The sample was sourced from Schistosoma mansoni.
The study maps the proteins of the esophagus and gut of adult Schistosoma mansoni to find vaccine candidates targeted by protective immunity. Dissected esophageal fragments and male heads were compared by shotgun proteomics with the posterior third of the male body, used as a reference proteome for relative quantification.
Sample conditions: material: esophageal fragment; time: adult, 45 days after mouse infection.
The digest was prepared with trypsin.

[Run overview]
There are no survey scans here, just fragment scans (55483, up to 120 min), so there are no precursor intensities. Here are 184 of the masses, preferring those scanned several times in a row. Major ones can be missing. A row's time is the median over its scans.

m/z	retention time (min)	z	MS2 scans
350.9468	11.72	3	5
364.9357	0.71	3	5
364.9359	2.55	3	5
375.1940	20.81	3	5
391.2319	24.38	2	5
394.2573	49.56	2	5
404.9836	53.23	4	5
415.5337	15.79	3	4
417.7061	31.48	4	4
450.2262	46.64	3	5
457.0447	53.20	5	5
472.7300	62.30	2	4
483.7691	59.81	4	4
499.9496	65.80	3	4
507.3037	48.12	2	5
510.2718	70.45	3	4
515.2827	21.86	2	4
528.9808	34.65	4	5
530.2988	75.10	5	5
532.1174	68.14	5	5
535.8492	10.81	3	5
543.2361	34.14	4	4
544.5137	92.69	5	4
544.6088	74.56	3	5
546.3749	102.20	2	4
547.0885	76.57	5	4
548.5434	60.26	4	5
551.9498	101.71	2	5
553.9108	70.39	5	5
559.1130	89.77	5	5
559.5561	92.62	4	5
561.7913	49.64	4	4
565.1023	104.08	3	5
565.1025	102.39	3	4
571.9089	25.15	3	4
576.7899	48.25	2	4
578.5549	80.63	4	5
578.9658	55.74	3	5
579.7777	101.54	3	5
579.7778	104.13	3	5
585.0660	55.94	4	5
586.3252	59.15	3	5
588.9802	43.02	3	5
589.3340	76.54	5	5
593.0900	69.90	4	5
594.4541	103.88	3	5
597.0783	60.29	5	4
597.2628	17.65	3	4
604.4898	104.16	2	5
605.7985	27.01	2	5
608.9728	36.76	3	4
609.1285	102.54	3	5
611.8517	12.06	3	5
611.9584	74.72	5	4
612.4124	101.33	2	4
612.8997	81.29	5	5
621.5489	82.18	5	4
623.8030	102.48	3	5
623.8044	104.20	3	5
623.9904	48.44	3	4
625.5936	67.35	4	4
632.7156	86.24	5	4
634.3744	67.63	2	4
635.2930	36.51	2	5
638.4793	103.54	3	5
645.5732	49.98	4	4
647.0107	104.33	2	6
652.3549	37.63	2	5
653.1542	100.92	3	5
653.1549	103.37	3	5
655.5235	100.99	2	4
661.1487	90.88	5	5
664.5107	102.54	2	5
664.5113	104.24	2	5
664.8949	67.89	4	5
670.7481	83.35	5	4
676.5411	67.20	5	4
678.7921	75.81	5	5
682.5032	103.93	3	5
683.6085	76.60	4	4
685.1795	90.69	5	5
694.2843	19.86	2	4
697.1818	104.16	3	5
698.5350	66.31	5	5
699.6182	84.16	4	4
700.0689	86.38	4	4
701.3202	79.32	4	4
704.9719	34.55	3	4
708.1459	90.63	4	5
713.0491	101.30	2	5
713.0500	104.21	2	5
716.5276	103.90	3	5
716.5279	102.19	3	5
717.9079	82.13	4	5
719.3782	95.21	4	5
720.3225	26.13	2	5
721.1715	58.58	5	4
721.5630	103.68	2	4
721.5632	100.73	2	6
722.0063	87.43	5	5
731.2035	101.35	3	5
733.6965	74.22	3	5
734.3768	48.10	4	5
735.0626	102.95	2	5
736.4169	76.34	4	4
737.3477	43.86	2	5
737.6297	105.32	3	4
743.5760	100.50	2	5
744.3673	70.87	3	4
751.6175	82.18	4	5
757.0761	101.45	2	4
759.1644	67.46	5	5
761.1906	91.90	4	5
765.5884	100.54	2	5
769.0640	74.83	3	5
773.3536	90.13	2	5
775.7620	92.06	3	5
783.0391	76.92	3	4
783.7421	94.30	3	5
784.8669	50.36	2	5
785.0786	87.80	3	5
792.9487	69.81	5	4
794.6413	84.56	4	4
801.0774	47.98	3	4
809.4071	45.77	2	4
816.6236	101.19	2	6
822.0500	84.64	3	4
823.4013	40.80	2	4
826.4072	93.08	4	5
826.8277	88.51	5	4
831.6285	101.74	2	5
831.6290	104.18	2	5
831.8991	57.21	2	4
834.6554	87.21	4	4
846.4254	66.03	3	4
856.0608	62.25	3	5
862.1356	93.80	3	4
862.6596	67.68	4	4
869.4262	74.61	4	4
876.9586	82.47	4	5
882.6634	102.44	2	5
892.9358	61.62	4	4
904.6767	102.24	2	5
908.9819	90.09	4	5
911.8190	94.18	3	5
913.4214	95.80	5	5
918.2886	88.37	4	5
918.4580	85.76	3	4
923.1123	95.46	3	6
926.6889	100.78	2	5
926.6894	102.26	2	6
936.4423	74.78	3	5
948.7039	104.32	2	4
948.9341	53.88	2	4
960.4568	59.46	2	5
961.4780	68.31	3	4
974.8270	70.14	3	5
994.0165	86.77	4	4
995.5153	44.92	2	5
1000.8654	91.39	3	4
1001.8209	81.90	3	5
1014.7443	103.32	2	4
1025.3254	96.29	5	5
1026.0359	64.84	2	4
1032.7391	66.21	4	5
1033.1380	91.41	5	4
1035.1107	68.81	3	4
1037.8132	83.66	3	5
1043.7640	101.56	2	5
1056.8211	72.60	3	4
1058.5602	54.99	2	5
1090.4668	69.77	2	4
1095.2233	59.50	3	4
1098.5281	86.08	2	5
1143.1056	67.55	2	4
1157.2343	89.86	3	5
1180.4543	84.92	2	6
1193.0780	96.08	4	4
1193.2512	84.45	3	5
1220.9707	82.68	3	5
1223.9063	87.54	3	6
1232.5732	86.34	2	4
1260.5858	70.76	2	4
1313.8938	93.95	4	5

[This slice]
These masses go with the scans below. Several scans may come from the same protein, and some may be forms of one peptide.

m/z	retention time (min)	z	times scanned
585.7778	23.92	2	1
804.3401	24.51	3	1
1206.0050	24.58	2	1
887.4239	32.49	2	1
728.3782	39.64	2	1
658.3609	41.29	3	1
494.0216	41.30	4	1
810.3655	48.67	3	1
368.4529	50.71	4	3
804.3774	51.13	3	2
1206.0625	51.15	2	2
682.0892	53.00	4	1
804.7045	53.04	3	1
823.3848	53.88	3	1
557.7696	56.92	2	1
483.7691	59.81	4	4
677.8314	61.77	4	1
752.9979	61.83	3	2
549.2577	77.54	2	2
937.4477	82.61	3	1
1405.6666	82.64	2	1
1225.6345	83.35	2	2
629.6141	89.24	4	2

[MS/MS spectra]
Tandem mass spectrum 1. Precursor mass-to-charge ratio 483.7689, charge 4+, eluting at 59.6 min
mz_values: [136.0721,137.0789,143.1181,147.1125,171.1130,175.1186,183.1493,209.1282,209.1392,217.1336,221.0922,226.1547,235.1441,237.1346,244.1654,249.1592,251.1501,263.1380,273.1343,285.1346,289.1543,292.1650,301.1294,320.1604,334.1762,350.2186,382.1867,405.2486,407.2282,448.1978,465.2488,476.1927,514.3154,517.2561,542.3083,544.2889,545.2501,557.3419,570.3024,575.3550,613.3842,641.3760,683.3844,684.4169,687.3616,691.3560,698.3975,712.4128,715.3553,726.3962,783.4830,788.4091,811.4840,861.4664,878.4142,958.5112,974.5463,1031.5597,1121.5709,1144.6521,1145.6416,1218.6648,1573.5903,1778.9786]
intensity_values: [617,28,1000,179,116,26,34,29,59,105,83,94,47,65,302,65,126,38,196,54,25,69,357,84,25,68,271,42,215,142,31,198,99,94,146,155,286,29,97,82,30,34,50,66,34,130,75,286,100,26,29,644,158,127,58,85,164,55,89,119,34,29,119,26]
Annotation:
147.1125 → y1 +K
244.1654 → y2 +P
407.2282 → y3 +Y
544.2889 → y4 +H
691.3560 → y5 +F
788.4091 → y6 +P
958.5112 → y8 +GL
1121.5709 → y9 +Y
171.1130 → b2 +GL
334.1762 → b3 +Y
575.3550 → b5 +KL
712.4128 → b6 +H
811.4840 → b7 +V
974.5463 → b8 +Y
1031.5597 → b9 +G
1144.6521 → b10 +L
226.1547 → y2-H2O
557.3419 → b5-H2O
143.1181 → a2
684.4169 → a6
783.4830 → a7
209.1392 → internal-HV-CO
221.0922 → internal-YG
235.1441 → internal-VY-CO
237.1346 → internal-HV
251.1501 → internal-LH
263.1380 → internal-VY
273.1343 → internal-HY-CO
285.1346 → internal-FH
292.1650 → internal-YK
301.1294 → internal-HY
320.1604 → internal-VYG
350.2186 → internal-LHV
382.1867 → internal-PFH
405.2486 → internal-LYK
448.1978 → internal-FHY
542.3083 → internal-YKLH
545.2501 → internal-PFHY
Candidates: {"GLYKLHVYGLPFHYPK": "99%"}
Protein: 200-kDa GPI-anchored surface glycoprotein (A0A3Q0KCT5)

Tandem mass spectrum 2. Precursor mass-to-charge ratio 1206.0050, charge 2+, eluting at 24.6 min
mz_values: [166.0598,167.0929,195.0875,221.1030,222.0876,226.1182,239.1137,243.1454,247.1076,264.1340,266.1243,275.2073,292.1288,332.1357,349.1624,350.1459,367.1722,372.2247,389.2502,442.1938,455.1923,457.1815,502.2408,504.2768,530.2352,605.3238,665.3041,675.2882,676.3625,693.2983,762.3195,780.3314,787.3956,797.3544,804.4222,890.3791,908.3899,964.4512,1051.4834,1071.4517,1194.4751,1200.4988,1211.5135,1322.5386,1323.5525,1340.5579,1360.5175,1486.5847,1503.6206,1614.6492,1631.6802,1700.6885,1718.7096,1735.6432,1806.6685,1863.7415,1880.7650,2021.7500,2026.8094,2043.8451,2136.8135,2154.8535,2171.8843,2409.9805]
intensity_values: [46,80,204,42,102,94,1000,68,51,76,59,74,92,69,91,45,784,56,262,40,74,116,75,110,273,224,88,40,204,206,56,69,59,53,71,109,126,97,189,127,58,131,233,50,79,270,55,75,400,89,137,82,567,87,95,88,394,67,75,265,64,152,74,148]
Annotation:
275.2073 → y2 +KK
389.2502 → y3 +N
504.2768 → y4 +D
605.3238 → y5 +T
676.3625 → y6 +A
804.4222 → y7 +Q
964.4512 → y8 +C(cam)
1051.4834 → y9 +S
1211.5135 → y10 +C(cam)
1340.5579 → y11 +E
1503.6206 → y12 +Y
1631.6802 → y13 +Q
1718.7096 → y14 +S
239.1137 → b2 +TH
367.1722 → b3 +Q
530.2352 → b4 +Y
693.2983 → b5 +Y
780.3314 → b6 +S
908.3899 → b7 +Q
1071.4517 → b8 +Y
1200.4988 → b9 +E
1360.5175 → b10 +C(cam)
1735.6432 → b13 +SC(cam)Q
1806.6685 → b14 +A
2136.8135 → b17 +TDN
372.2247 → y3-NH3
787.3956 → y7-NH3
1322.5386 → y11-H2O
1486.5847 → y12-NH3
1614.6492 → y13-NH3
1700.6885 → y14-H2O
2026.8094 → y16-H2O
221.1030 → b2-H2O
349.1624 → b3-H2O
350.1459 → b3-NH3
675.2882 → b5-H2O
762.3195 → b6-H2O
890.3791 → b7-H2O
502.2408 → a4
665.3041 → a5
243.1454 → internal-NK
264.1340 → internal-QY-CO
266.1243 → internal-HQ
292.1288 → internal-QY
455.1923 → internal-QYY
1323.5525 → y11-H2O 13C
Candidates: {"THQYYSQYEC(cam)SC(cam)QATDNKK": "99%"}
Protein: 200-kDa GPI-anchored surface glycoprotein (A0A3Q0KCT5)

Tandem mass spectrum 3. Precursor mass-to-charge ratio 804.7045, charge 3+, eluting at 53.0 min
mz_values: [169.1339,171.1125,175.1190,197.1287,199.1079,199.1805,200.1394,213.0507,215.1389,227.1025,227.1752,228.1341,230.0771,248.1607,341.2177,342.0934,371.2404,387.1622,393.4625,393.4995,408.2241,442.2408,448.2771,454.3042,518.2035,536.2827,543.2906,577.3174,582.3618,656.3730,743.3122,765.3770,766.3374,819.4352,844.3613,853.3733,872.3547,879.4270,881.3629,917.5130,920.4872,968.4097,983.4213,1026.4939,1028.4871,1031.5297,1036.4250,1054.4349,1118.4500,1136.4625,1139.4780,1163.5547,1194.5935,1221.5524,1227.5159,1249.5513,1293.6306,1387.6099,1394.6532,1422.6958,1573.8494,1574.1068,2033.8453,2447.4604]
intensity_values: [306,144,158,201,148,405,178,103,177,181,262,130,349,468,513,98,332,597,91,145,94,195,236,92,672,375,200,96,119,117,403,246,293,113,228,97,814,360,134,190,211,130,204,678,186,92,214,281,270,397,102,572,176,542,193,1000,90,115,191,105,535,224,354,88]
Annotation:
248.1607 → y2 +TK
448.2771 → y4 +SL
577.3174 → y5 +E
765.3770 → y7 +GM
879.4270 → y8 +N
1026.4939 → y9 +F
1163.5547 → y10 +H
387.1622 → b3 +RDD
518.2035 → b4 +M
743.3122 → b6 +PQ
872.3547 → b7 +E
1136.4625 → b9 +YT
1249.5513 → b10 +L
1118.4500 → b9-H2O
844.3613 → b14-NH3++
2033.8453 → b17-H2O
1221.5524 → a10
197.1287 → internal-TL-H2O
215.1389 → internal-TL
Candidates: {"RDDMPQEYTLHFNGMESLTK": "99%"}
Protein: 200-kDa GPI-anchored surface glycoprotein (A0A3Q0KCT5)
Probable co-eluting peptide: IINLQNDC(cam)TLTASSDNDGANFK (3+), giving b2 227.1752, b3 341.2177, y3 408.2241, b4 454.3042, y5 536.2827, b5 582.3618

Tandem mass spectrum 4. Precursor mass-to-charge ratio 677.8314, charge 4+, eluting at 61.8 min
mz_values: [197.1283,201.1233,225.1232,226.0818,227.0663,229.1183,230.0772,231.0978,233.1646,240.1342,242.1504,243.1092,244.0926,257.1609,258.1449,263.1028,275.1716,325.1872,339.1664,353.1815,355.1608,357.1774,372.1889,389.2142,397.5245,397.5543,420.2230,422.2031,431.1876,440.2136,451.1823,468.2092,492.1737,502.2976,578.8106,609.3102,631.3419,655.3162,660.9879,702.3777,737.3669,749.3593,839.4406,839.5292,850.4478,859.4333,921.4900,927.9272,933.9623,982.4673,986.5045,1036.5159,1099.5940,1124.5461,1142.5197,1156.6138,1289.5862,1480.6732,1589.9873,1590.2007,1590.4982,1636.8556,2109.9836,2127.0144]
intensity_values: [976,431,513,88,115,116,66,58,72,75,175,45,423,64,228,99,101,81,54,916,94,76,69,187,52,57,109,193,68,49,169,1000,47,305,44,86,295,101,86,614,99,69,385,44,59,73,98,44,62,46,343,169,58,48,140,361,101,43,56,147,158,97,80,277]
Annotation:
275.1716 → y2 +QK
389.2142 → y3 +N
502.2976 → y4 +L
631.3419 → y5 +E
702.3777 → y6 +A
839.4406 → y7 +H
420.2230 → y7++
986.5045 → y8 +F
1099.5940 → y9 +L
1156.6138 → y10 +G
578.8106 → y10++
1636.8556 → y14
660.9879 → y17+++ +DND
225.1232 → b2 +(pyro)-QL
353.1815 → b3 +Q
468.2092 → b4 +D
257.1609 → y2-H2O
258.1449 → y2-NH3
372.1889 → y3-NH3
982.4673 → y17-NH3++
451.1823 → b4-NH3
197.1283 → a2
325.1872 → a3
440.2136 → a4
201.1233 → internal-DL-CO
229.1183 → internal-DL
230.0772 → internal-DN
242.1504 → internal-LQ
243.1092 → internal-NQ
244.0926 → internal-QD
263.1028 → internal-FD
357.1774 → internal-LQD
492.1737 → internal-FDND
Candidates: {"(pyro)-QLQDLFDNDKNTHGLFHAELNQK": "99%"}
Protein: 200-kDa GPI-anchored surface glycoprotein (A0A3Q0KCT5)
Probable co-eluting peptide: STMDALQSMMLK (2+), giving y5 609.3102, y6 737.3669, y7 850.4478, y8 921.4900, y9 1036.5159

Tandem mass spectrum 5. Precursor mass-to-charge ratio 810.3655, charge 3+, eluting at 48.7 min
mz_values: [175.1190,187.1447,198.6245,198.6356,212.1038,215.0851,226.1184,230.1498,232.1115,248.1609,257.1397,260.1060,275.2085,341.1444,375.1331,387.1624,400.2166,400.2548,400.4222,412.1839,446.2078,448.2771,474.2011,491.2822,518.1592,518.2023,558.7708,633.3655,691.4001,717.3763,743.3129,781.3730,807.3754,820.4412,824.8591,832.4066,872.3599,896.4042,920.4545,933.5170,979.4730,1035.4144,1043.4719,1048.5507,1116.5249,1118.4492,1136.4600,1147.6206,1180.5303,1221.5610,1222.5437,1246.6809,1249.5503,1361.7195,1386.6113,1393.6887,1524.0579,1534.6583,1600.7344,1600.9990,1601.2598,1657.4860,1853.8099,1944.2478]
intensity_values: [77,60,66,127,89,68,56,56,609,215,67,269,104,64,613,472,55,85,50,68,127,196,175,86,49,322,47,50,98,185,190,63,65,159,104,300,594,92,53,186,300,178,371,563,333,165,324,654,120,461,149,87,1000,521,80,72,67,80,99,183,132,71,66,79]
Relative to scan 3, this peptide measures about 16.98 Da heavier. Recurring here: scan 3's b3, b4, b6, b7, b9, b10, y2 and y4. Shifted by that mass: scan 3's y8 to 896.4042, y9 to 1043.4719, y10 to 1180.5303.
Annotation:
248.1609 → y2 +TK
448.2771 → y4 +SL
781.3730 → y7 +GM(ox)E
896.4042 → y8 +N(deam)
1043.4719 → y9 +F
1180.5303 → y10 +H
387.1624 → b3 +RDD
518.2023 → b4 +M
743.3129 → b6 +PQ
872.3599 → b7 +E
1035.4144 → b8 +Y
1136.4600 → b9 +T
1249.5503 → b10 +L
1386.6113 → b11 +H
824.8591 → b13++ +FN(deam)
230.1498 → y2-H2O
717.3763 → y7-CH4SO
832.4066 → y8-CH4SO
979.4730 → y9-CH4SO
1116.5249 → y10-CH4SO
1118.4492 → b9-H2O
1221.5610 → a10
Candidates: {"RDDMPQEYTLHFN(deam)GM(ox)ESLTK": "99%"}
Protein: 200-kDa GPI-anchored surface glycoprotein (A0A3Q0KCT5)

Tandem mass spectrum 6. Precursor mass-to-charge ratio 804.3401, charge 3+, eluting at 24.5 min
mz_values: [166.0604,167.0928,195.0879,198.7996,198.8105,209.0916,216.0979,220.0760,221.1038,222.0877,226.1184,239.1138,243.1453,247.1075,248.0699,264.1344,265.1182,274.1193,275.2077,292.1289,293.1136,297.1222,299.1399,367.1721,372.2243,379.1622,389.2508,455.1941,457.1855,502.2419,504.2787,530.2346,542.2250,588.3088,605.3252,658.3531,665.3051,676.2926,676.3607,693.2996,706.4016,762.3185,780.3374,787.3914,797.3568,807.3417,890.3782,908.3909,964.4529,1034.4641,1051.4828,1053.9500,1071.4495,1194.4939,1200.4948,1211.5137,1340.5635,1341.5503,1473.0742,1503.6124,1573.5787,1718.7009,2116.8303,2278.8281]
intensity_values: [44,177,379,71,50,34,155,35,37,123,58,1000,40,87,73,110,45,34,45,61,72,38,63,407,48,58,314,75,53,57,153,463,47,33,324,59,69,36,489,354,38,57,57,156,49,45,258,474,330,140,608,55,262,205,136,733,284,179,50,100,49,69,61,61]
The same neutral mass as scan 2, in a different charge state and at about the same time. The peaks in common include scan 2's y5, y6, y8, y9, y10, y11, y12 and y14.
Annotation:
275.2077 → y2 +KK
389.2508 → y3 +N
504.2787 → y4 +D
605.3252 → y5 +T
676.3607 → y6 +A
964.4529 → y8 +C(cam)Q
1051.4828 → y9 +S
1211.5137 → y10 +C(cam)
1340.5635 → y11 +E
1503.6124 → y12 +Y
1718.7009 → y14 +SQ
239.1138 → b2 +TH
367.1721 → b3 +Q
530.2346 → b4 +Y
693.2996 → b5 +Y
780.3374 → b6 +S
908.3909 → b7 +Q
1071.4495 → b8 +Y
1200.4948 → b9 +E
372.2243 → y3-NH3
658.3531 → y6-H2O
787.3914 → y7-NH3
1034.4641 → y9-NH3
1194.4939 → y10-NH3
807.3417 → y13-H2O++
221.1038 → b2-H2O
762.3185 → b6-H2O
890.3782 → b7-H2O
502.2419 → a4
665.3051 → a5
216.0979 → internal-SQ
220.0760 → internal-C(cam)S-CO
243.1453 → internal-NK
248.0699 → internal-C(cam)S
264.1344 → internal-QY-CO
265.1182 → internal-YE-CO
292.1289 → internal-QY
293.1136 → internal-YE
379.1622 → internal-YSQ
455.1941 → internal-QYY
542.2250 → internal-QYYS
Candidates: {"THQYYSQYEC(cam)SC(cam)QATDNKK": "99%"}
Protein: 200-kDa GPI-anchored surface glycoprotein (A0A3Q0KCT5)

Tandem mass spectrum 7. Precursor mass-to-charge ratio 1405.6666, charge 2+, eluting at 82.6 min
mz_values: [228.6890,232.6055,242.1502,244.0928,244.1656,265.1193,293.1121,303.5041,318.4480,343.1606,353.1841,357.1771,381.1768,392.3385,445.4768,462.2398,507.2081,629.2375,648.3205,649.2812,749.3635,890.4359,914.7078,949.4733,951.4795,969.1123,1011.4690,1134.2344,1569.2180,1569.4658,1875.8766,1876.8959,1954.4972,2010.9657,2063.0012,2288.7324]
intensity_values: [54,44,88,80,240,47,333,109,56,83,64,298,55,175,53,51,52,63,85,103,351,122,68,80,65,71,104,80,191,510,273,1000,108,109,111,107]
Annotation:
244.1656 → y2 +PK
462.2398 → y4 +SM
648.3205 → y5 +W
749.3635 → y6 +T
949.4733 → y8 +TV
890.4359 → y16++
1876.8959 → y17 +P
2063.0012 → y18 +W
293.1121 → b2 +YE
649.2812 → b5 +LQD
265.1193 → a2
242.1502 → internal-LQ
244.0928 → internal-QD
343.1606 → internal-QDV
357.1771 → internal-LQD
629.2375 → internal-PDSVDD
Candidates: {"YELQDVWPDSVDDSVITVTWSMPK": "90%"}
Protein: 200-kDa GPI-anchored surface glycoprotein (A0A3Q0KCT5)

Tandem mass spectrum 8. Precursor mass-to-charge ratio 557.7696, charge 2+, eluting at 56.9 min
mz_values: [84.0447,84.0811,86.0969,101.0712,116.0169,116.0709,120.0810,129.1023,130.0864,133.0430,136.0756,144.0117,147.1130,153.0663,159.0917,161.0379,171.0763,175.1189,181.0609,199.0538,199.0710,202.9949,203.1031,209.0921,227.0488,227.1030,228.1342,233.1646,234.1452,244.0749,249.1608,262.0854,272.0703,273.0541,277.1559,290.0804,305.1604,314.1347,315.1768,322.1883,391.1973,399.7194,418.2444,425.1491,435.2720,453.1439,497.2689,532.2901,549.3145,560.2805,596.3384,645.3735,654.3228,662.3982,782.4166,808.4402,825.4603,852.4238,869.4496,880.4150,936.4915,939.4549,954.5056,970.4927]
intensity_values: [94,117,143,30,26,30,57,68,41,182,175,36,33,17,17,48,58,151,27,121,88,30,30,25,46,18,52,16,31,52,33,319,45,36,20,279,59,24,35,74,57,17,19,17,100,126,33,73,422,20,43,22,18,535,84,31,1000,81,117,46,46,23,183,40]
Annotation:
175.1189 → y1 +R
322.1883 → y2 +F
435.2720 → y3 +L
549.3145 → y4 +N
662.3982 → y5 +L
825.4603 → y6 +Y
954.5056 → y7 +E
290.0804 → b2 +C(cam)E
453.1439 → b3 +Y
305.1604 → y2-NH3
418.2444 → y3-NH3
532.2901 → y4-NH3
645.3735 → y5-NH3
808.4402 → y6-NH3
936.4915 → y7-H2O
272.0703 → b2-H2O
133.0430 → a1
262.0854 → a2
425.1491 → a3
228.1342 → internal-LN
249.1608 → internal-YL-CO
277.1559 → internal-YL
391.1973 → internal-YLN
84.0447 → Imm-E-H2O
86.0969 → Imm-L/I
120.0810 → Imm-F
136.0756 → Imm-Y
Candidates: {"C(cam)EYLNLFR": "99%"}
Protein: 200-kDa GPI-anchored surface glycoprotein (A0A3Q0KCT5)

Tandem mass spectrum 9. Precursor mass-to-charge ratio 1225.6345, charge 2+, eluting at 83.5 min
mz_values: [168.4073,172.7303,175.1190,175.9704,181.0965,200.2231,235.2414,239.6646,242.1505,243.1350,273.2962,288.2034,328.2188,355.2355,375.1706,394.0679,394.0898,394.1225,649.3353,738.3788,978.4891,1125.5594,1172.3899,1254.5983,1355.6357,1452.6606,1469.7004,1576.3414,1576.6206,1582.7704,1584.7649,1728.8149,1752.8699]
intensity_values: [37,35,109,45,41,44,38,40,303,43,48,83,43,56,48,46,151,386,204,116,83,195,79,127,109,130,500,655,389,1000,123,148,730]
Annotation:
175.1190 → y1 +R
288.2034 → y2 +L
649.3353 → y5 +MTE
978.4891 → y8 +SEI
1125.5594 → y9 +F
1254.5983 → y10 +E
1355.6357 → y11 +T
1469.7004 → y12 +N
1582.7704 → y13 +I
1752.8699 → y15 +GI
242.1505 → b2 +IQ
355.2355 → b3 +L
1452.6606 → y12-NH3
738.3788 → b7-NH3
243.1350 → internal-EI
Candidates: {"IQLTNQGIINTEFSEIMTELR": "99%"}
Protein: 200-kDa GPI-anchored surface glycoprotein (A0A3Q0KCT5)

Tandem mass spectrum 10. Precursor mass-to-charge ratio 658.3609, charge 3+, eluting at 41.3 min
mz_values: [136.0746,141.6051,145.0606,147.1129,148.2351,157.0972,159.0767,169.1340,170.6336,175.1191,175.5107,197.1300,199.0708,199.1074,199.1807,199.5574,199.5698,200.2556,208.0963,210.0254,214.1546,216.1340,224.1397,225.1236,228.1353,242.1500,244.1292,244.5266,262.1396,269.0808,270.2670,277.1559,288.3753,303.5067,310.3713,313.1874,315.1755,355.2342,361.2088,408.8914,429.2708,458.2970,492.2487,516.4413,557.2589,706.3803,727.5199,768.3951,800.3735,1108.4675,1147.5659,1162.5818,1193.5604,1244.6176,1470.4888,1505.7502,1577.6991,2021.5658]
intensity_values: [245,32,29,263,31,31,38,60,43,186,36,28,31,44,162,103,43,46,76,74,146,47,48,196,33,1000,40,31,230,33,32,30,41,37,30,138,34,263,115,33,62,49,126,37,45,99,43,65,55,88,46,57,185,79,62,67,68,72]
Annotation:
147.1129 → y1 +K
262.1396 → y2 +D
361.2088 → y3 +V
492.2487 → y4 +M
706.3803 → y6 +TI
1505.7502 → y13
242.1500 → b2 +IQ
355.2342 → b3 +I
244.1292 → y2-H2O
224.1397 → b2-H2O
225.1236 → b2-NH3
214.1546 → a2
216.1340 → internal-SK
313.1874 → internal-PSK
557.2589 → internal-PSKED
Candidates: {"IQIIPSKEDDKTIMVDK": "99%"}
Protein: 200-kDa GPI-anchored surface glycoprotein (A0A3Q0KCT5)

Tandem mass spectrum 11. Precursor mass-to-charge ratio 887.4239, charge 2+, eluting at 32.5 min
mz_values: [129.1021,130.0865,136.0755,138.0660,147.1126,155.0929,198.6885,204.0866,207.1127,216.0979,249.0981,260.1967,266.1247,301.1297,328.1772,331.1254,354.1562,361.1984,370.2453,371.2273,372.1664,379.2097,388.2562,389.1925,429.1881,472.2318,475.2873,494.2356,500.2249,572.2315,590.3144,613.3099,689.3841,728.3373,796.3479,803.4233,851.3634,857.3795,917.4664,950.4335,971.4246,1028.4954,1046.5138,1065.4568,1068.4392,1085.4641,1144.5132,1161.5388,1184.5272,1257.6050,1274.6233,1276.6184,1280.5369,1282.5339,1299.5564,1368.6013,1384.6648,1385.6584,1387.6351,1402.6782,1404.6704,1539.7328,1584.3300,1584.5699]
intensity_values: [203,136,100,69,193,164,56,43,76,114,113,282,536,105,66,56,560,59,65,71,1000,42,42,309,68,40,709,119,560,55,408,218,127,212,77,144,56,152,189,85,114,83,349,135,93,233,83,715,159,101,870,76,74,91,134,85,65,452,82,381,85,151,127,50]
Annotation:
147.1126 → y1 +K
260.1967 → y2 +L
388.2562 → y3 +Q
475.2873 → y4 +S
590.3144 → y5 +D
689.3841 → y6 +V
803.4233 → y7 +N
917.4664 → y8 +N
1046.5138 → y9 +E
1161.5388 → y10 +D
1274.6233 → y11 +L
1402.6782 → y12 +Q
1539.7328 → y13 +H
372.1664 → b3 +AYH
500.2249 → b4 +Q
613.3099 → b5 +L
728.3373 → b6 +D
857.3795 → b7 +E
429.1881 → b7++
971.4246 → b8 +N
1085.4641 → b9 +N
1184.5272 → b10 +V
1299.5564 → b11 +D
129.1021 → y1-H2O
130.0865 → y1-NH3
370.2453 → y3-H2O
371.2273 → y3-NH3
1028.4954 → y9-H2O
1144.5132 → y10-NH3
1257.6050 → y11-NH3
1384.6648 → y12-H2O
1385.6584 → y12-NH3
354.1562 → b3-H2O
1068.4392 → b9-NH3
1282.5339 → b11-NH3
207.1127 → a2
472.2318 → a4
216.0979 → internal-SQ
266.1247 → internal-HQ
301.1297 → internal-YH
331.1254 → internal-DSQ
379.2097 → internal-HQL
494.2356 → internal-HQLD
136.0755 → Imm-Y
Candidates: {"AYHQLDENNVDSQLK": "99%"}
Protein: 200-kDa GPI-anchored surface glycoprotein (A0A3Q0KCT5)

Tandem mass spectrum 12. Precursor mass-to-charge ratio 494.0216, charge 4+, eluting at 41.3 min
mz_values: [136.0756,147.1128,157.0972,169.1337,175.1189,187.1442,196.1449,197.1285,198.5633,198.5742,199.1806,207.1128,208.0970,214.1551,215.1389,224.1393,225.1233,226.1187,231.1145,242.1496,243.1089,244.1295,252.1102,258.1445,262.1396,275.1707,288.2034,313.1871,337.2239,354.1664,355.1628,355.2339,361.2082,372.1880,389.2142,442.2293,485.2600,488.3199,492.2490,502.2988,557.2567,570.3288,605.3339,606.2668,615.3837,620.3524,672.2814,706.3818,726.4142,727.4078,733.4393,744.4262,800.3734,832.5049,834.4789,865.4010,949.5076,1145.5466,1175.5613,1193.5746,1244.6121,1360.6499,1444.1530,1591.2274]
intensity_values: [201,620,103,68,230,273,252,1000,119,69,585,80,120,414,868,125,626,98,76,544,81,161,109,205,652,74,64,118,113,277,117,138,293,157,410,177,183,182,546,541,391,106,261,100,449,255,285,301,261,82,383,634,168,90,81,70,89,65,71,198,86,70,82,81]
The same neutral mass as scan 10, at another charge and at about the same time. The peaks in common include scan 10's b2, b3, y1, y2, y3, y4 and y6.
Annotation:
147.1128 → y1 +K
262.1396 → y2 +D
361.2082 → y3 +V
492.2490 → y4 +M
605.3339 → y5 +I
706.3818 → y6 +T
834.4789 → y7 +K
949.5076 → y8 +D
1193.5746 → y10 +ED
242.1496 → b2 +IQ
355.2339 → b3 +I
244.1295 → y2-H2O
1175.5613 → y10-H2O
224.1393 → b2-H2O
225.1233 → b2-NH3
337.2239 → b3-H2O
214.1551 → a2
313.1871 → internal-PSK
442.2293 → internal-PSKE
557.2567 → internal-PSKED
672.2814 → internal-PSKEDD
Candidates: {"IQIIPSKEDDKTIMVDK": "99%"}
Protein: 200-kDa GPI-anchored surface glycoprotein (A0A3Q0KCT5)

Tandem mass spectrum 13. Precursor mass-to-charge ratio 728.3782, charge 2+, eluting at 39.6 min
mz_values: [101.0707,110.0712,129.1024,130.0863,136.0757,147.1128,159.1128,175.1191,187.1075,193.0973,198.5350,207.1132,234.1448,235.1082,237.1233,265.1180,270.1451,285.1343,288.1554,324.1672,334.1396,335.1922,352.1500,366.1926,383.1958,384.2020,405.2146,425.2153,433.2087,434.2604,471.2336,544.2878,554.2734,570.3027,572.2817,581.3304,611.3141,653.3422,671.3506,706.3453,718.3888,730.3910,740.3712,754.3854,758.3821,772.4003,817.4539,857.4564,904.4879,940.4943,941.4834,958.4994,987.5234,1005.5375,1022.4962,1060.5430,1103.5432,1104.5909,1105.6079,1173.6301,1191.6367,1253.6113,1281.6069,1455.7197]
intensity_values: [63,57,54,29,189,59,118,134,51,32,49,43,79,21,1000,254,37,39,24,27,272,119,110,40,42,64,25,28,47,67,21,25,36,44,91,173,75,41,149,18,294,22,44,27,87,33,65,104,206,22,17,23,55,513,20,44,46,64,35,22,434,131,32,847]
Annotation:
147.1128 → y1 +K
234.1448 → y2 +S
335.1922 → y3 +T
434.2604 → y4 +V
581.3304 → y5 +F
718.3888 → y6 +H
817.4539 → y7 +V
904.4879 → y8 +S
1005.5375 → y9 +T
1191.6367 → y11 +SV
265.1180 → b2 +TY
352.1500 → b3 +S
1022.4962 → b9
129.1024 → y1-H2O
130.0863 → y1-NH3
987.5234 → y9-H2O
544.2878 → y10-NH3++
1173.6301 → y11-H2O
334.1396 → b3-H2O
433.2087 → b4-H2O
1103.5432 → b10-H2O
237.1233 → a2
159.1128 → internal-SV-CO
187.1075 → internal-SV
270.1451 → internal-SVT-H2O
285.1343 → internal-HF
288.1554 → internal-SVT
324.1672 → internal-SVH
384.2020 → internal-VHF
425.2153 → internal-TSVH
471.2336 → internal-SVHF
110.0712 → Imm-H
136.0757 → Imm-Y
Candidates: {"TYSVTSVHFVTSK": "99%"}
Protein: 200-kDa GPI-anchored surface glycoprotein (A0A3Q0KCT5)

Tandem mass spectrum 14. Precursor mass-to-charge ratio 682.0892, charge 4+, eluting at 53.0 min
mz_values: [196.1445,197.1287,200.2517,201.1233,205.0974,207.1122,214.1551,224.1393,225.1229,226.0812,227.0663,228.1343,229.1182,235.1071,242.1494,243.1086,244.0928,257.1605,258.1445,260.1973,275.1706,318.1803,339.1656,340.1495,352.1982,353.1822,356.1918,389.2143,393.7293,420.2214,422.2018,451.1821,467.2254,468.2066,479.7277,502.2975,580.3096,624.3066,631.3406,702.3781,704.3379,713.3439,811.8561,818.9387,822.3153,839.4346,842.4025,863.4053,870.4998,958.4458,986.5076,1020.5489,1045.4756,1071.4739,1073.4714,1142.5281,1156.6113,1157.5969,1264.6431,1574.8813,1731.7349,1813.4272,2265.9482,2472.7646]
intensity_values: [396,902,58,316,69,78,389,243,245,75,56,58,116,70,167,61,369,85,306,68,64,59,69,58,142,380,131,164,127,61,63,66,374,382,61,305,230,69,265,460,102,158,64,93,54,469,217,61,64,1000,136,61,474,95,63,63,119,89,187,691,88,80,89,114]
Compared with scan 4, this peptide measures about 17.03 Da heavier. The peaks in common include that scan's y3, y4, y5, y6, y7, y7++, y8 and y10. Moved by the same mass: scan 4's b2 to 242.1494.
Annotation:
275.1706 → y2 +QK
389.2143 → y3 +N
502.2975 → y4 +L
631.3406 → y5 +E
702.3781 → y6 +A
839.4346 → y7 +H
420.2214 → y7++
986.5076 → y8 +F
1156.6113 → y10 +GL
818.9387 → y14++
242.1494 → b2 +QL
257.1605 → y2-H2O
258.1445 → y2-NH3
224.1393 → b2-H2O
225.1229 → b2-NH3
352.1982 → b3-H2O
353.1822 → b3-NH3
467.2254 → b4-H2O
468.2066 → b4-NH3
580.3096 → b5-H2O
842.4025 → b7-H2O
1071.4739 → b9-H2O
214.1551 → a2
201.1233 → internal-DL-CO
228.1343 → internal-LN
229.1182 → internal-DL
243.1086 → internal-NQ
244.0928 → internal-QD
318.1803 → internal-GLF
356.1918 → internal-LNQ
Candidates: {"QLQDLFDNDKNTHGLFHAELNQK": "90%"}
Protein: 200-kDa GPI-anchored surface glycoprotein (A0A3Q0KCT5)

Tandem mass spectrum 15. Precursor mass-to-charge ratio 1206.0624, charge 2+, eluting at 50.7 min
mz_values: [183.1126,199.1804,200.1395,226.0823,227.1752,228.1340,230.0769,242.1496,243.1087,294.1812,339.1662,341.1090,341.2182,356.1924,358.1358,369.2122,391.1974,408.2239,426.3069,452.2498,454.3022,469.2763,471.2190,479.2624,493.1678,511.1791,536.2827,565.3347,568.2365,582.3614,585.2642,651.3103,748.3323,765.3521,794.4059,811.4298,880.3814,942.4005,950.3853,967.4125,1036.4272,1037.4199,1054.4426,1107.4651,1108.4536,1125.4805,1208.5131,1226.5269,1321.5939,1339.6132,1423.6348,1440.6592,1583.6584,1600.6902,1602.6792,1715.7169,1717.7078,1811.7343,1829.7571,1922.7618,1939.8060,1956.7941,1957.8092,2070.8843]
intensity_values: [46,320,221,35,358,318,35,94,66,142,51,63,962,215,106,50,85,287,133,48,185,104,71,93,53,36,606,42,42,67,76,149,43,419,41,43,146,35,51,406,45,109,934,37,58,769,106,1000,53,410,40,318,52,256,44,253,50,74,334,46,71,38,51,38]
Annotation:
294.1812 → y2 +FK
408.2239 → y3 +N
479.2624 → y4 +A
536.2827 → y5 +G
651.3103 → y6 +D
765.3521 → y7 +N
880.3814 → y8 +D
967.4125 → y9 +S
1054.4426 → y10 +S
1125.4805 → y11 +A
1226.5269 → y12 +T
1339.6132 → y13 +L
1440.6592 → y14 +T
1600.6902 → y15 +C(cam)
1715.7169 → y16 +D
1829.7571 → y17 +N
1957.8092 → y18 +Q
2070.8843 → y19 +L
227.1752 → b2 +II
341.2182 → b3 +N
454.3022 → b4 +L
582.3614 → b5 +Q
811.4298 → b7 +ND
391.1974 → y3-NH3
748.3323 → y7-NH3
950.3853 → y9-NH3
1036.4272 → y10-H2O
1037.4199 → y10-NH3
1107.4651 → y11-H2O
1108.4536 → y11-NH3
1208.5131 → y12-H2O
1321.5939 → y13-H2O
1423.6348 → y14-NH3
1583.6584 → y15-NH3
1811.7343 → y17-H2O
1939.8060 → y18-H2O
565.3347 → b5-NH3
794.4059 → b7-NH3
199.1804 → a2
426.3069 → a4
200.1395 → internal-IN-CO
228.1340 → internal-IN
230.0769 → internal-ND
242.1496 → internal-LQ
243.1087 → internal-QN
356.1924 → internal-NLQ
358.1358 → internal-QND
469.2763 → internal-INLQ
471.2190 → internal-LQND
Candidates: {"IINLQNDC(cam)TLTASSDNDGANFK": "99%"}
Protein: 200-kDa GPI-anchored surface glycoprotein (A0A3Q0KCT5)

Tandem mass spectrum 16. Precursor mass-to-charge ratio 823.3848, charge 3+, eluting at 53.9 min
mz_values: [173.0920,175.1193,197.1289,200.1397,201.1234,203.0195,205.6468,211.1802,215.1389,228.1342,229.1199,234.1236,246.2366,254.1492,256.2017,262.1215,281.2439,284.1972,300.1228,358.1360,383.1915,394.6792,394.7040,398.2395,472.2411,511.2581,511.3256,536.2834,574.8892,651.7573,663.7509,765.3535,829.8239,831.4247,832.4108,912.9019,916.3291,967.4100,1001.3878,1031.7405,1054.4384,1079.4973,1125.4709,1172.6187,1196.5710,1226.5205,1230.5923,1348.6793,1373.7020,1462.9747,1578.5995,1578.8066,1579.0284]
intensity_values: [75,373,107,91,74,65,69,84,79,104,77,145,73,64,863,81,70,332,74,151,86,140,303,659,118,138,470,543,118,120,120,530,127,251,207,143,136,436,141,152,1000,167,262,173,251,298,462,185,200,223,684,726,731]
Annotation:
536.2834 → y5
765.3535 → y7 +ND
967.4100 → y9 +SD
1054.4384 → y10 +S
1125.4709 → y11 +A
1226.5205 → y12 +T
284.1972 → b2 +(cam)-II
398.2395 → b3 +N
511.3256 → b4 +L
256.2017 → a2
173.0920 → internal-TA
197.1289 → internal-TL-H2O
200.1397 → internal-IN-CO
215.1389 → internal-TL
228.1342 → internal-IN
358.1360 → internal-QND
Candidates: {"(cam)-IINLQNDC(cam)TLTASSDNDGANFK": "40%"}
Protein: 200-kDa GPI-anchored surface glycoprotein (A0A3Q0KCT5), if the peptide is right

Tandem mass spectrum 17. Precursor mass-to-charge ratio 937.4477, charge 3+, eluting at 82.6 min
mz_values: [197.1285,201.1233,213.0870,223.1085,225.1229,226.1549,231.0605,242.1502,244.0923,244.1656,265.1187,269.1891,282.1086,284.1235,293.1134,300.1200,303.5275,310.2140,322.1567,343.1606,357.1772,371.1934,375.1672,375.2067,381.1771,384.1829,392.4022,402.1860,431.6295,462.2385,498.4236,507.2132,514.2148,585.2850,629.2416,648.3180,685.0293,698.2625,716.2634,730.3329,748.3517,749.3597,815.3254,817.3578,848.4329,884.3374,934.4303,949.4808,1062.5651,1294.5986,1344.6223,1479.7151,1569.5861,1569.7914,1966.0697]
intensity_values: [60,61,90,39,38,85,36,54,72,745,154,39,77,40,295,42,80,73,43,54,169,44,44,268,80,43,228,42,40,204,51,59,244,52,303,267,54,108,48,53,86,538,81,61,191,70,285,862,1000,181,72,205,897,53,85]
The same neutral mass as scan 7, at another charge and at about the same time. The peaks in common include that scan's b2, y2, y4, y5, y6 and y8.
Annotation:
244.1656 → y2 +PK
375.2067 → y3 +M
462.2385 → y4 +S
648.3180 → y5 +W
749.3597 → y6 +T
848.4329 → y7 +V
949.4808 → y8 +T
1062.5651 → y9 +I
293.1134 → b2 +YE
748.3517 → b6
934.4303 → b7 +W
226.1549 → y2-H2O
223.1085 → y4-NH3++
265.1187 → a2
201.1233 → internal-TV
213.0870 → internal-PD
231.0605 → internal-DD
242.1502 → internal-LQ
244.0923 → internal-QD
282.1086 → internal-PDS-H2O
300.1200 → internal-PDS
343.1606 → internal-QDV
357.1772 → internal-LQD
371.1934 → internal-ELQ
375.1672 → internal-TWS
514.2148 → internal-PDSVD
629.2416 → internal-PDSVDD
Candidates: {"YELQDVWPDSVDDSVITVTWSMPK": "90%"}
Protein: 200-kDa GPI-anchored surface glycoprotein (A0A3Q0KCT5)

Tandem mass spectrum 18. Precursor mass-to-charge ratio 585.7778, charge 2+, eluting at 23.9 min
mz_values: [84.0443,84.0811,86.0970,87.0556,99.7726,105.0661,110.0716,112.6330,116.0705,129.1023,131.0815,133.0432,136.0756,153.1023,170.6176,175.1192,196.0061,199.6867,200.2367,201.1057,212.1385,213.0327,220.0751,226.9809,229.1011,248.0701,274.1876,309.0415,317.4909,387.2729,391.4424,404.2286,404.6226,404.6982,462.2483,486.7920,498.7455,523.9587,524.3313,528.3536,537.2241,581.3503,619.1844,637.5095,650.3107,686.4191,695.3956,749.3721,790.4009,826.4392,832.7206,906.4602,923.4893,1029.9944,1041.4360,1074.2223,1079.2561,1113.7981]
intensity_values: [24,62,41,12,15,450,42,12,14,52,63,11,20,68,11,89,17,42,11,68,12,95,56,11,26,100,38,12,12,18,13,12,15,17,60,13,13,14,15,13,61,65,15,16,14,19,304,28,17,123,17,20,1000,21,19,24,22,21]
Annotation:
175.1192 → y1 +R
274.1876 → y2 +V
387.2729 → y3 +I
524.3313 → y4 +H
581.3503 → y5 +G
695.3956 → y6 +N
826.4392 → y7 +M
923.4893 → y8 +P
462.2483 → y8++
248.0701 → b2 +SC(cam)
906.4602 → y8-NH3
220.0751 → a2
201.1057 → internal-PM-CO
229.1011 → internal-PM
537.2241 → internal-PMNGH
650.3107 → internal-PMNGHI
86.0970 → Imm-L/I
87.0556 → Imm-N
110.0716 → Imm-H
133.0432 → Imm-C(cam)
Candidates: {"SC(cam)PMNGHIVR": "99%"}
Protein: 200-kDa GPI-anchored surface glycoprotein (A0A3Q0KCT5)

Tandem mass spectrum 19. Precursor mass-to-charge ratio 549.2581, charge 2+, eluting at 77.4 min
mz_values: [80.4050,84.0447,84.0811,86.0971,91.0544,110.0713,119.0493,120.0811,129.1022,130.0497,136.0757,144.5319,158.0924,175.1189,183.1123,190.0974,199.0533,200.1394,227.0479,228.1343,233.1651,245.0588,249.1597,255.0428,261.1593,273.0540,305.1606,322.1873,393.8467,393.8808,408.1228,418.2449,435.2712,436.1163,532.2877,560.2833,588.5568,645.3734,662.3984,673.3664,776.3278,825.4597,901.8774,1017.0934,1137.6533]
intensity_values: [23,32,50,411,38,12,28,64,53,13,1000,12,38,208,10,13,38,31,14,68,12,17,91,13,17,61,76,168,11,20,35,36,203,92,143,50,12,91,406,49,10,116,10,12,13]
Relative to scan 8, the neutral mass is about 17.02 Da lighter. Shared peaks include that scan's y1, y2, y3, y5 and y6. Shifted by that mass: that scan's b2 to 273.0540, b3 to 436.1163.
Annotation:
175.1189 → y1 +R
322.1873 → y2 +F
435.2712 → y3 +L
662.3984 → y5 +LN
825.4597 → y6 +Y
273.0540 → b2 +C(pyrocam)E
436.1163 → b3 +Y
776.3278 → b6 +LNL
158.0924 → y1-NH3
305.1606 → y2-NH3
418.2449 → y3-NH3
532.2877 → y4-NH3
645.3734 → y5-NH3
255.0428 → b2-H2O
245.0588 → a2
408.1228 → a3
200.1394 → internal-LN-CO
228.1343 → internal-LN
233.1651 → internal-LF-CO
261.1593 → internal-LF
84.0447 → Imm-E-H2O
86.0971 → Imm-L/I
120.0811 → Imm-F
136.0757 → Imm-Y
Candidates: {"C(pyrocam)EYLNLFR": "75%"}
Protein: 200-kDa GPI-anchored surface glycoprotein (A0A3Q0KCT5), if the peptide is right

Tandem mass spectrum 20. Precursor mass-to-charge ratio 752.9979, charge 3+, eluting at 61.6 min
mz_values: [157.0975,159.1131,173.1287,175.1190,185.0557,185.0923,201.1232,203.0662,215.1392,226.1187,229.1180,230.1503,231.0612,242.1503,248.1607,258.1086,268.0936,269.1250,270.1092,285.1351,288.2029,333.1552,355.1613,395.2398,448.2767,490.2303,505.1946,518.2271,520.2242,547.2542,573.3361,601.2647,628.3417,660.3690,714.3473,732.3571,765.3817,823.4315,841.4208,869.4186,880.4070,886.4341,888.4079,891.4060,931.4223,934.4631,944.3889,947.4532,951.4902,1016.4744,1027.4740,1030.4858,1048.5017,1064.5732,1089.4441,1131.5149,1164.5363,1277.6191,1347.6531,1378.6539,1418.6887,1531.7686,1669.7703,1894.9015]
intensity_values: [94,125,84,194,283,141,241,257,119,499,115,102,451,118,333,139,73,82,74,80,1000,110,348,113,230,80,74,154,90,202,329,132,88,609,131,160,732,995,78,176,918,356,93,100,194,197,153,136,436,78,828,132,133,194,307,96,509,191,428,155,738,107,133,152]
Against scan 3, this peptide measures about 155.12 Da lighter. The peaks in common include that scan's y2, y4 and y7.
Annotation:
248.1607 → y2 +TK
448.2767 → y4 +SL
765.3817 → y7 +GME
880.4070 → y8 +N(deam)
1027.4740 → y9 +F
1164.5363 → y10 +H
1277.6191 → y11 +L
231.0612 → b2 +DD
230.1503 → y2-H2O
891.4060 → y15-NH3++
203.0662 → a2
355.1613 → internal-PQE
518.2271 → internal-PQEY
732.3571 → internal-PQEYTL
Candidates: {"DDMPQEYTLHFN(deam)GMESLTK": "99%"}
Protein: 200-kDa GPI-anchored surface glycoprotein (A0A3Q0KCT5)

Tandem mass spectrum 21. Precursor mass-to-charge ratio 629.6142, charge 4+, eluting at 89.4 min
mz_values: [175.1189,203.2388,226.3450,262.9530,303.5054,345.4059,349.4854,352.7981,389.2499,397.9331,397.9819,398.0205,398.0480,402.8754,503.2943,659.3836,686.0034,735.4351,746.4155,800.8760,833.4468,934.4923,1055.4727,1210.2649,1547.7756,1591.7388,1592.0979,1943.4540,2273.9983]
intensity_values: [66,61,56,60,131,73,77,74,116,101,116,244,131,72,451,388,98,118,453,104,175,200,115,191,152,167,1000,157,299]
Annotation:
175.1189 → y1 +R
389.2499 → y3 +TI
503.2943 → y4 +N
659.3836 → y6 +GV
746.4155 → y7 +S
833.4468 → y8 +S
934.4923 → y9 +T
Candidates: {"SPSVIRDIFRALIITSSGVNTIR": "90%"}
Protein: 200-kDa GPI-anchored surface glycoprotein (A0A3Q0KCT5)

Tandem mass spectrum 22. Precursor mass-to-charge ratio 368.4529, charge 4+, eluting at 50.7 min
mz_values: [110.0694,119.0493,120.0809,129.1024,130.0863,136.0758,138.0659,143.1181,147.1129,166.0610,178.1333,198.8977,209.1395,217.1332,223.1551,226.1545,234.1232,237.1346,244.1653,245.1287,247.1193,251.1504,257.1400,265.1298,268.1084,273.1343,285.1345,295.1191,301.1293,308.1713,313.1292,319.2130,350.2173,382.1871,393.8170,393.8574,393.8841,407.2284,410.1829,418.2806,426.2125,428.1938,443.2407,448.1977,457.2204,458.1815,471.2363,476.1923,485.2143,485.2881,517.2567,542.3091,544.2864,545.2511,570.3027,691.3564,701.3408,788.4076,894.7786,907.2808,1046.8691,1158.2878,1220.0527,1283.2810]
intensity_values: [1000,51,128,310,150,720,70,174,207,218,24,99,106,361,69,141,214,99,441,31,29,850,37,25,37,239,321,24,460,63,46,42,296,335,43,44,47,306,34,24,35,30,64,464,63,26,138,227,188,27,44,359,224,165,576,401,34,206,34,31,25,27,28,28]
Compared with scan 1, this peptide measures about 461.26 Da lighter. Shared peaks include that scan's y1, y2, y3, y4, y5 and y6. Shifted by that mass: scan 1's b6 to 251.1504 (b2 here), b7 to 350.2173 (b3 here), b9 to 570.3027 (b5 here).
Annotation:
147.1129 → y1 +K
244.1653 → y2 +P
407.2284 → y3 +Y
544.2864 → y4 +H
691.3564 → y5 +F
788.4076 → y6 +P
251.1504 → b2 +LH
350.2173 → b3 +V
570.3027 → b5 +YG
129.1024 → y1-H2O
130.0863 → y1-NH3
226.1545 → y2-H2O
223.1551 → a2
542.3091 → a5
209.1395 → internal-HV-CO
217.1332 → internal-PF-CO
237.1346 → internal-HV
245.1287 → internal-PF
257.1400 → internal-FH-CO
273.1343 → internal-HY-CO
285.1345 → internal-FH
301.1293 → internal-HY
382.1871 → internal-PFH
448.1977 → internal-FHY
457.2204 → internal-HVYG
545.2511 → internal-PFHY
110.0694 → Imm-H
120.0809 → Imm-F
136.0758 → Imm-Y
Candidates: {"LHVYGLPFHYPK": "99%"}
Protein: 200-kDa GPI-anchored surface glycoprotein (A0A3Q0KCT5)

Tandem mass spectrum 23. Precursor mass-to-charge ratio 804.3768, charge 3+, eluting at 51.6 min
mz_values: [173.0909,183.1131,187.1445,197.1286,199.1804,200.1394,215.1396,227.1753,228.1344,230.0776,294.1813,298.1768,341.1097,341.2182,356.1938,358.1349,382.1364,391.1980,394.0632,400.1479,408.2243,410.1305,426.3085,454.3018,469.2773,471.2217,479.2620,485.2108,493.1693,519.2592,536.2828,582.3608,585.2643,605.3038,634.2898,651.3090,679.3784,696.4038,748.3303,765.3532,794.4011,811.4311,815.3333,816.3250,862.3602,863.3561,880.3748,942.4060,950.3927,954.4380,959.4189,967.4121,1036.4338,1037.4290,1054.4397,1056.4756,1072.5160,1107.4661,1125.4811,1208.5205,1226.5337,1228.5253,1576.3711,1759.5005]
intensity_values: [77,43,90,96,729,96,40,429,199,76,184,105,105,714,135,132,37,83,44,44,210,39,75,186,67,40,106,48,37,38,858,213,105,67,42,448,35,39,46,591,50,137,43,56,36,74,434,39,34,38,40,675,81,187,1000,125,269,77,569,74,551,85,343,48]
The same neutral mass as scan 15, at another charge. The peaks in common include that scan's y5, y6, y7, y8, y9, y10, y11 and y12.
Annotation:
294.1813 → y2 +FK
408.2243 → y3 +N
479.2620 → y4 +A
536.2828 → y5 +G
651.3090 → y6 +D
765.3532 → y7 +N
880.3748 → y8 +D
967.4121 → y9 +S
1054.4397 → y10 +S
1125.4811 → y11 +A
1226.5337 → y12 +T
227.1753 → b2 +II
341.2182 → b3 +N
454.3018 → b4 +L
582.3608 → b5 +Q
696.4038 → b6 +N
811.4311 → b7 +D
1072.5160 → b9 +C(cam)T
391.1980 → y3-NH3
519.2592 → y5-NH3
748.3303 → y7-NH3
863.3561 → y8-NH3
950.3927 → y9-NH3
1036.4338 → y10-H2O
1107.4661 → y11-H2O
1208.5205 → y12-H2O
679.3784 → b6-NH3
794.4011 → b7-NH3
954.4380 → b8-NH3
199.1804 → a2
426.3085 → a4
173.0909 → internal-TA
187.1445 → internal-TL-CO
197.1286 → internal-TL-H2O
200.1394 → internal-IN-CO
215.1396 → internal-TL
228.1344 → internal-IN
230.0776 → internal-ND
356.1938 → internal-NLQ
358.1349 → internal-QND
469.2773 → internal-INLQ
471.2217 → internal-LQND
Candidates: {"IINLQNDC(cam)TLTASSDNDGANFK": "99%"}
Protein: 200-kDa GPI-anchored surface glycoprotein (A0A3Q0KCT5)

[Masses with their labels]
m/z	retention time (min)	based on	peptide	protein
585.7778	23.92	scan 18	SC(cam)PMNGHIVR	200-kDa GPI-anchored surface glycoprotein (A0A3Q0KCT5)
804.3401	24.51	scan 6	THQYYSQYEC(cam)SC(cam)QATDNKK	200-kDa GPI-anchored surface glycoprotein (A0A3Q0KCT5)
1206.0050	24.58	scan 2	THQYYSQYEC(cam)SC(cam)QATDNKK	200-kDa GPI-anchored surface glycoprotein (A0A3Q0KCT5)
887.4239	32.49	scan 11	AYHQLDENNVDSQLK	200-kDa GPI-anchored surface glycoprotein (A0A3Q0KCT5)
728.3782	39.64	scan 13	TYSVTSVHFVTSK	200-kDa GPI-anchored surface glycoprotein (A0A3Q0KCT5)
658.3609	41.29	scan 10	IQIIPSKEDDKTIMVDK	200-kDa GPI-anchored surface glycoprotein (A0A3Q0KCT5)
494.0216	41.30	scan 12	IQIIPSKEDDKTIMVDK	200-kDa GPI-anchored surface glycoprotein (A0A3Q0KCT5)
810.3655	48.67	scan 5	RDDMPQEYTLHFN(deam)GM(ox)ESLTK	200-kDa GPI-anchored surface glycoprotein (A0A3Q0KCT5)
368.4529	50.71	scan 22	LHVYGLPFHYPK	200-kDa GPI-anchored surface glycoprotein (A0A3Q0KCT5)
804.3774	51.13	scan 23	IINLQNDC(cam)TLTASSDNDGANFK	200-kDa GPI-anchored surface glycoprotein (A0A3Q0KCT5)
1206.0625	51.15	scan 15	IINLQNDC(cam)TLTASSDNDGANFK	200-kDa GPI-anchored surface glycoprotein (A0A3Q0KCT5)
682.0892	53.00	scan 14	QLQDLFDNDKNTHGLFHAELNQK	200-kDa GPI-anchored surface glycoprotein (A0A3Q0KCT5)
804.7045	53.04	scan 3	RDDMPQEYTLHFNGMESLTK	200-kDa GPI-anchored surface glycoprotein (A0A3Q0KCT5)
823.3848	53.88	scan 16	(cam)-IINLQNDC(cam)TLTASSDNDGANFK (only a guess)	200-kDa GPI-anchored surface glycoprotein (A0A3Q0KCT5), if the peptide is right
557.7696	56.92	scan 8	C(cam)EYLNLFR	200-kDa GPI-anchored surface glycoprotein (A0A3Q0KCT5)
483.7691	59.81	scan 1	GLYKLHVYGLPFHYPK	200-kDa GPI-anchored surface glycoprotein (A0A3Q0KCT5)
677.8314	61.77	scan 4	(pyro)-QLQDLFDNDKNTHGLFHAELNQK	200-kDa GPI-anchored surface glycoprotein (A0A3Q0KCT5)
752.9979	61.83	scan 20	DDMPQEYTLHFN(deam)GMESLTK	200-kDa GPI-anchored surface glycoprotein (A0A3Q0KCT5)
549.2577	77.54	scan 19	C(pyrocam)EYLNLFR (uncertain)	200-kDa GPI-anchored surface glycoprotein (A0A3Q0KCT5), if the peptide is right
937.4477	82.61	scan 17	YELQDVWPDSVDDSVITVTWSMPK	200-kDa GPI-anchored surface glycoprotein (A0A3Q0KCT5)
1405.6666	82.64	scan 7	YELQDVWPDSVDDSVITVTWSMPK	200-kDa GPI-anchored surface glycoprotein (A0A3Q0KCT5)
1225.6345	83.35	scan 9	IQLTNQGIINTEFSEIMTELR	200-kDa GPI-anchored surface glycoprotein (A0A3Q0KCT5)
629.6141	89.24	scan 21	SPSVIRDIFRALIITSSGVNTIR	200-kDa GPI-anchored surface glycoprotein (A0A3Q0KCT5)

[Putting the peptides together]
- Scans 1, 2, 3, 4, 5, 6, 7, 8, 9, 10, 11, 12, 13, 14, 15, 17, 18, 20, 21, 22 and 23: 15 peptides of 200-kDa GPI-anchored surface glycoprotein (A0A3Q0KCT5). These scans cover residues 45-67, 235-289, 312-344, 379-396, 409-429, 445-463, 573-596, 603-625 and 640-654 of its 1679 residues. Scans 16 and 19 may belong here too.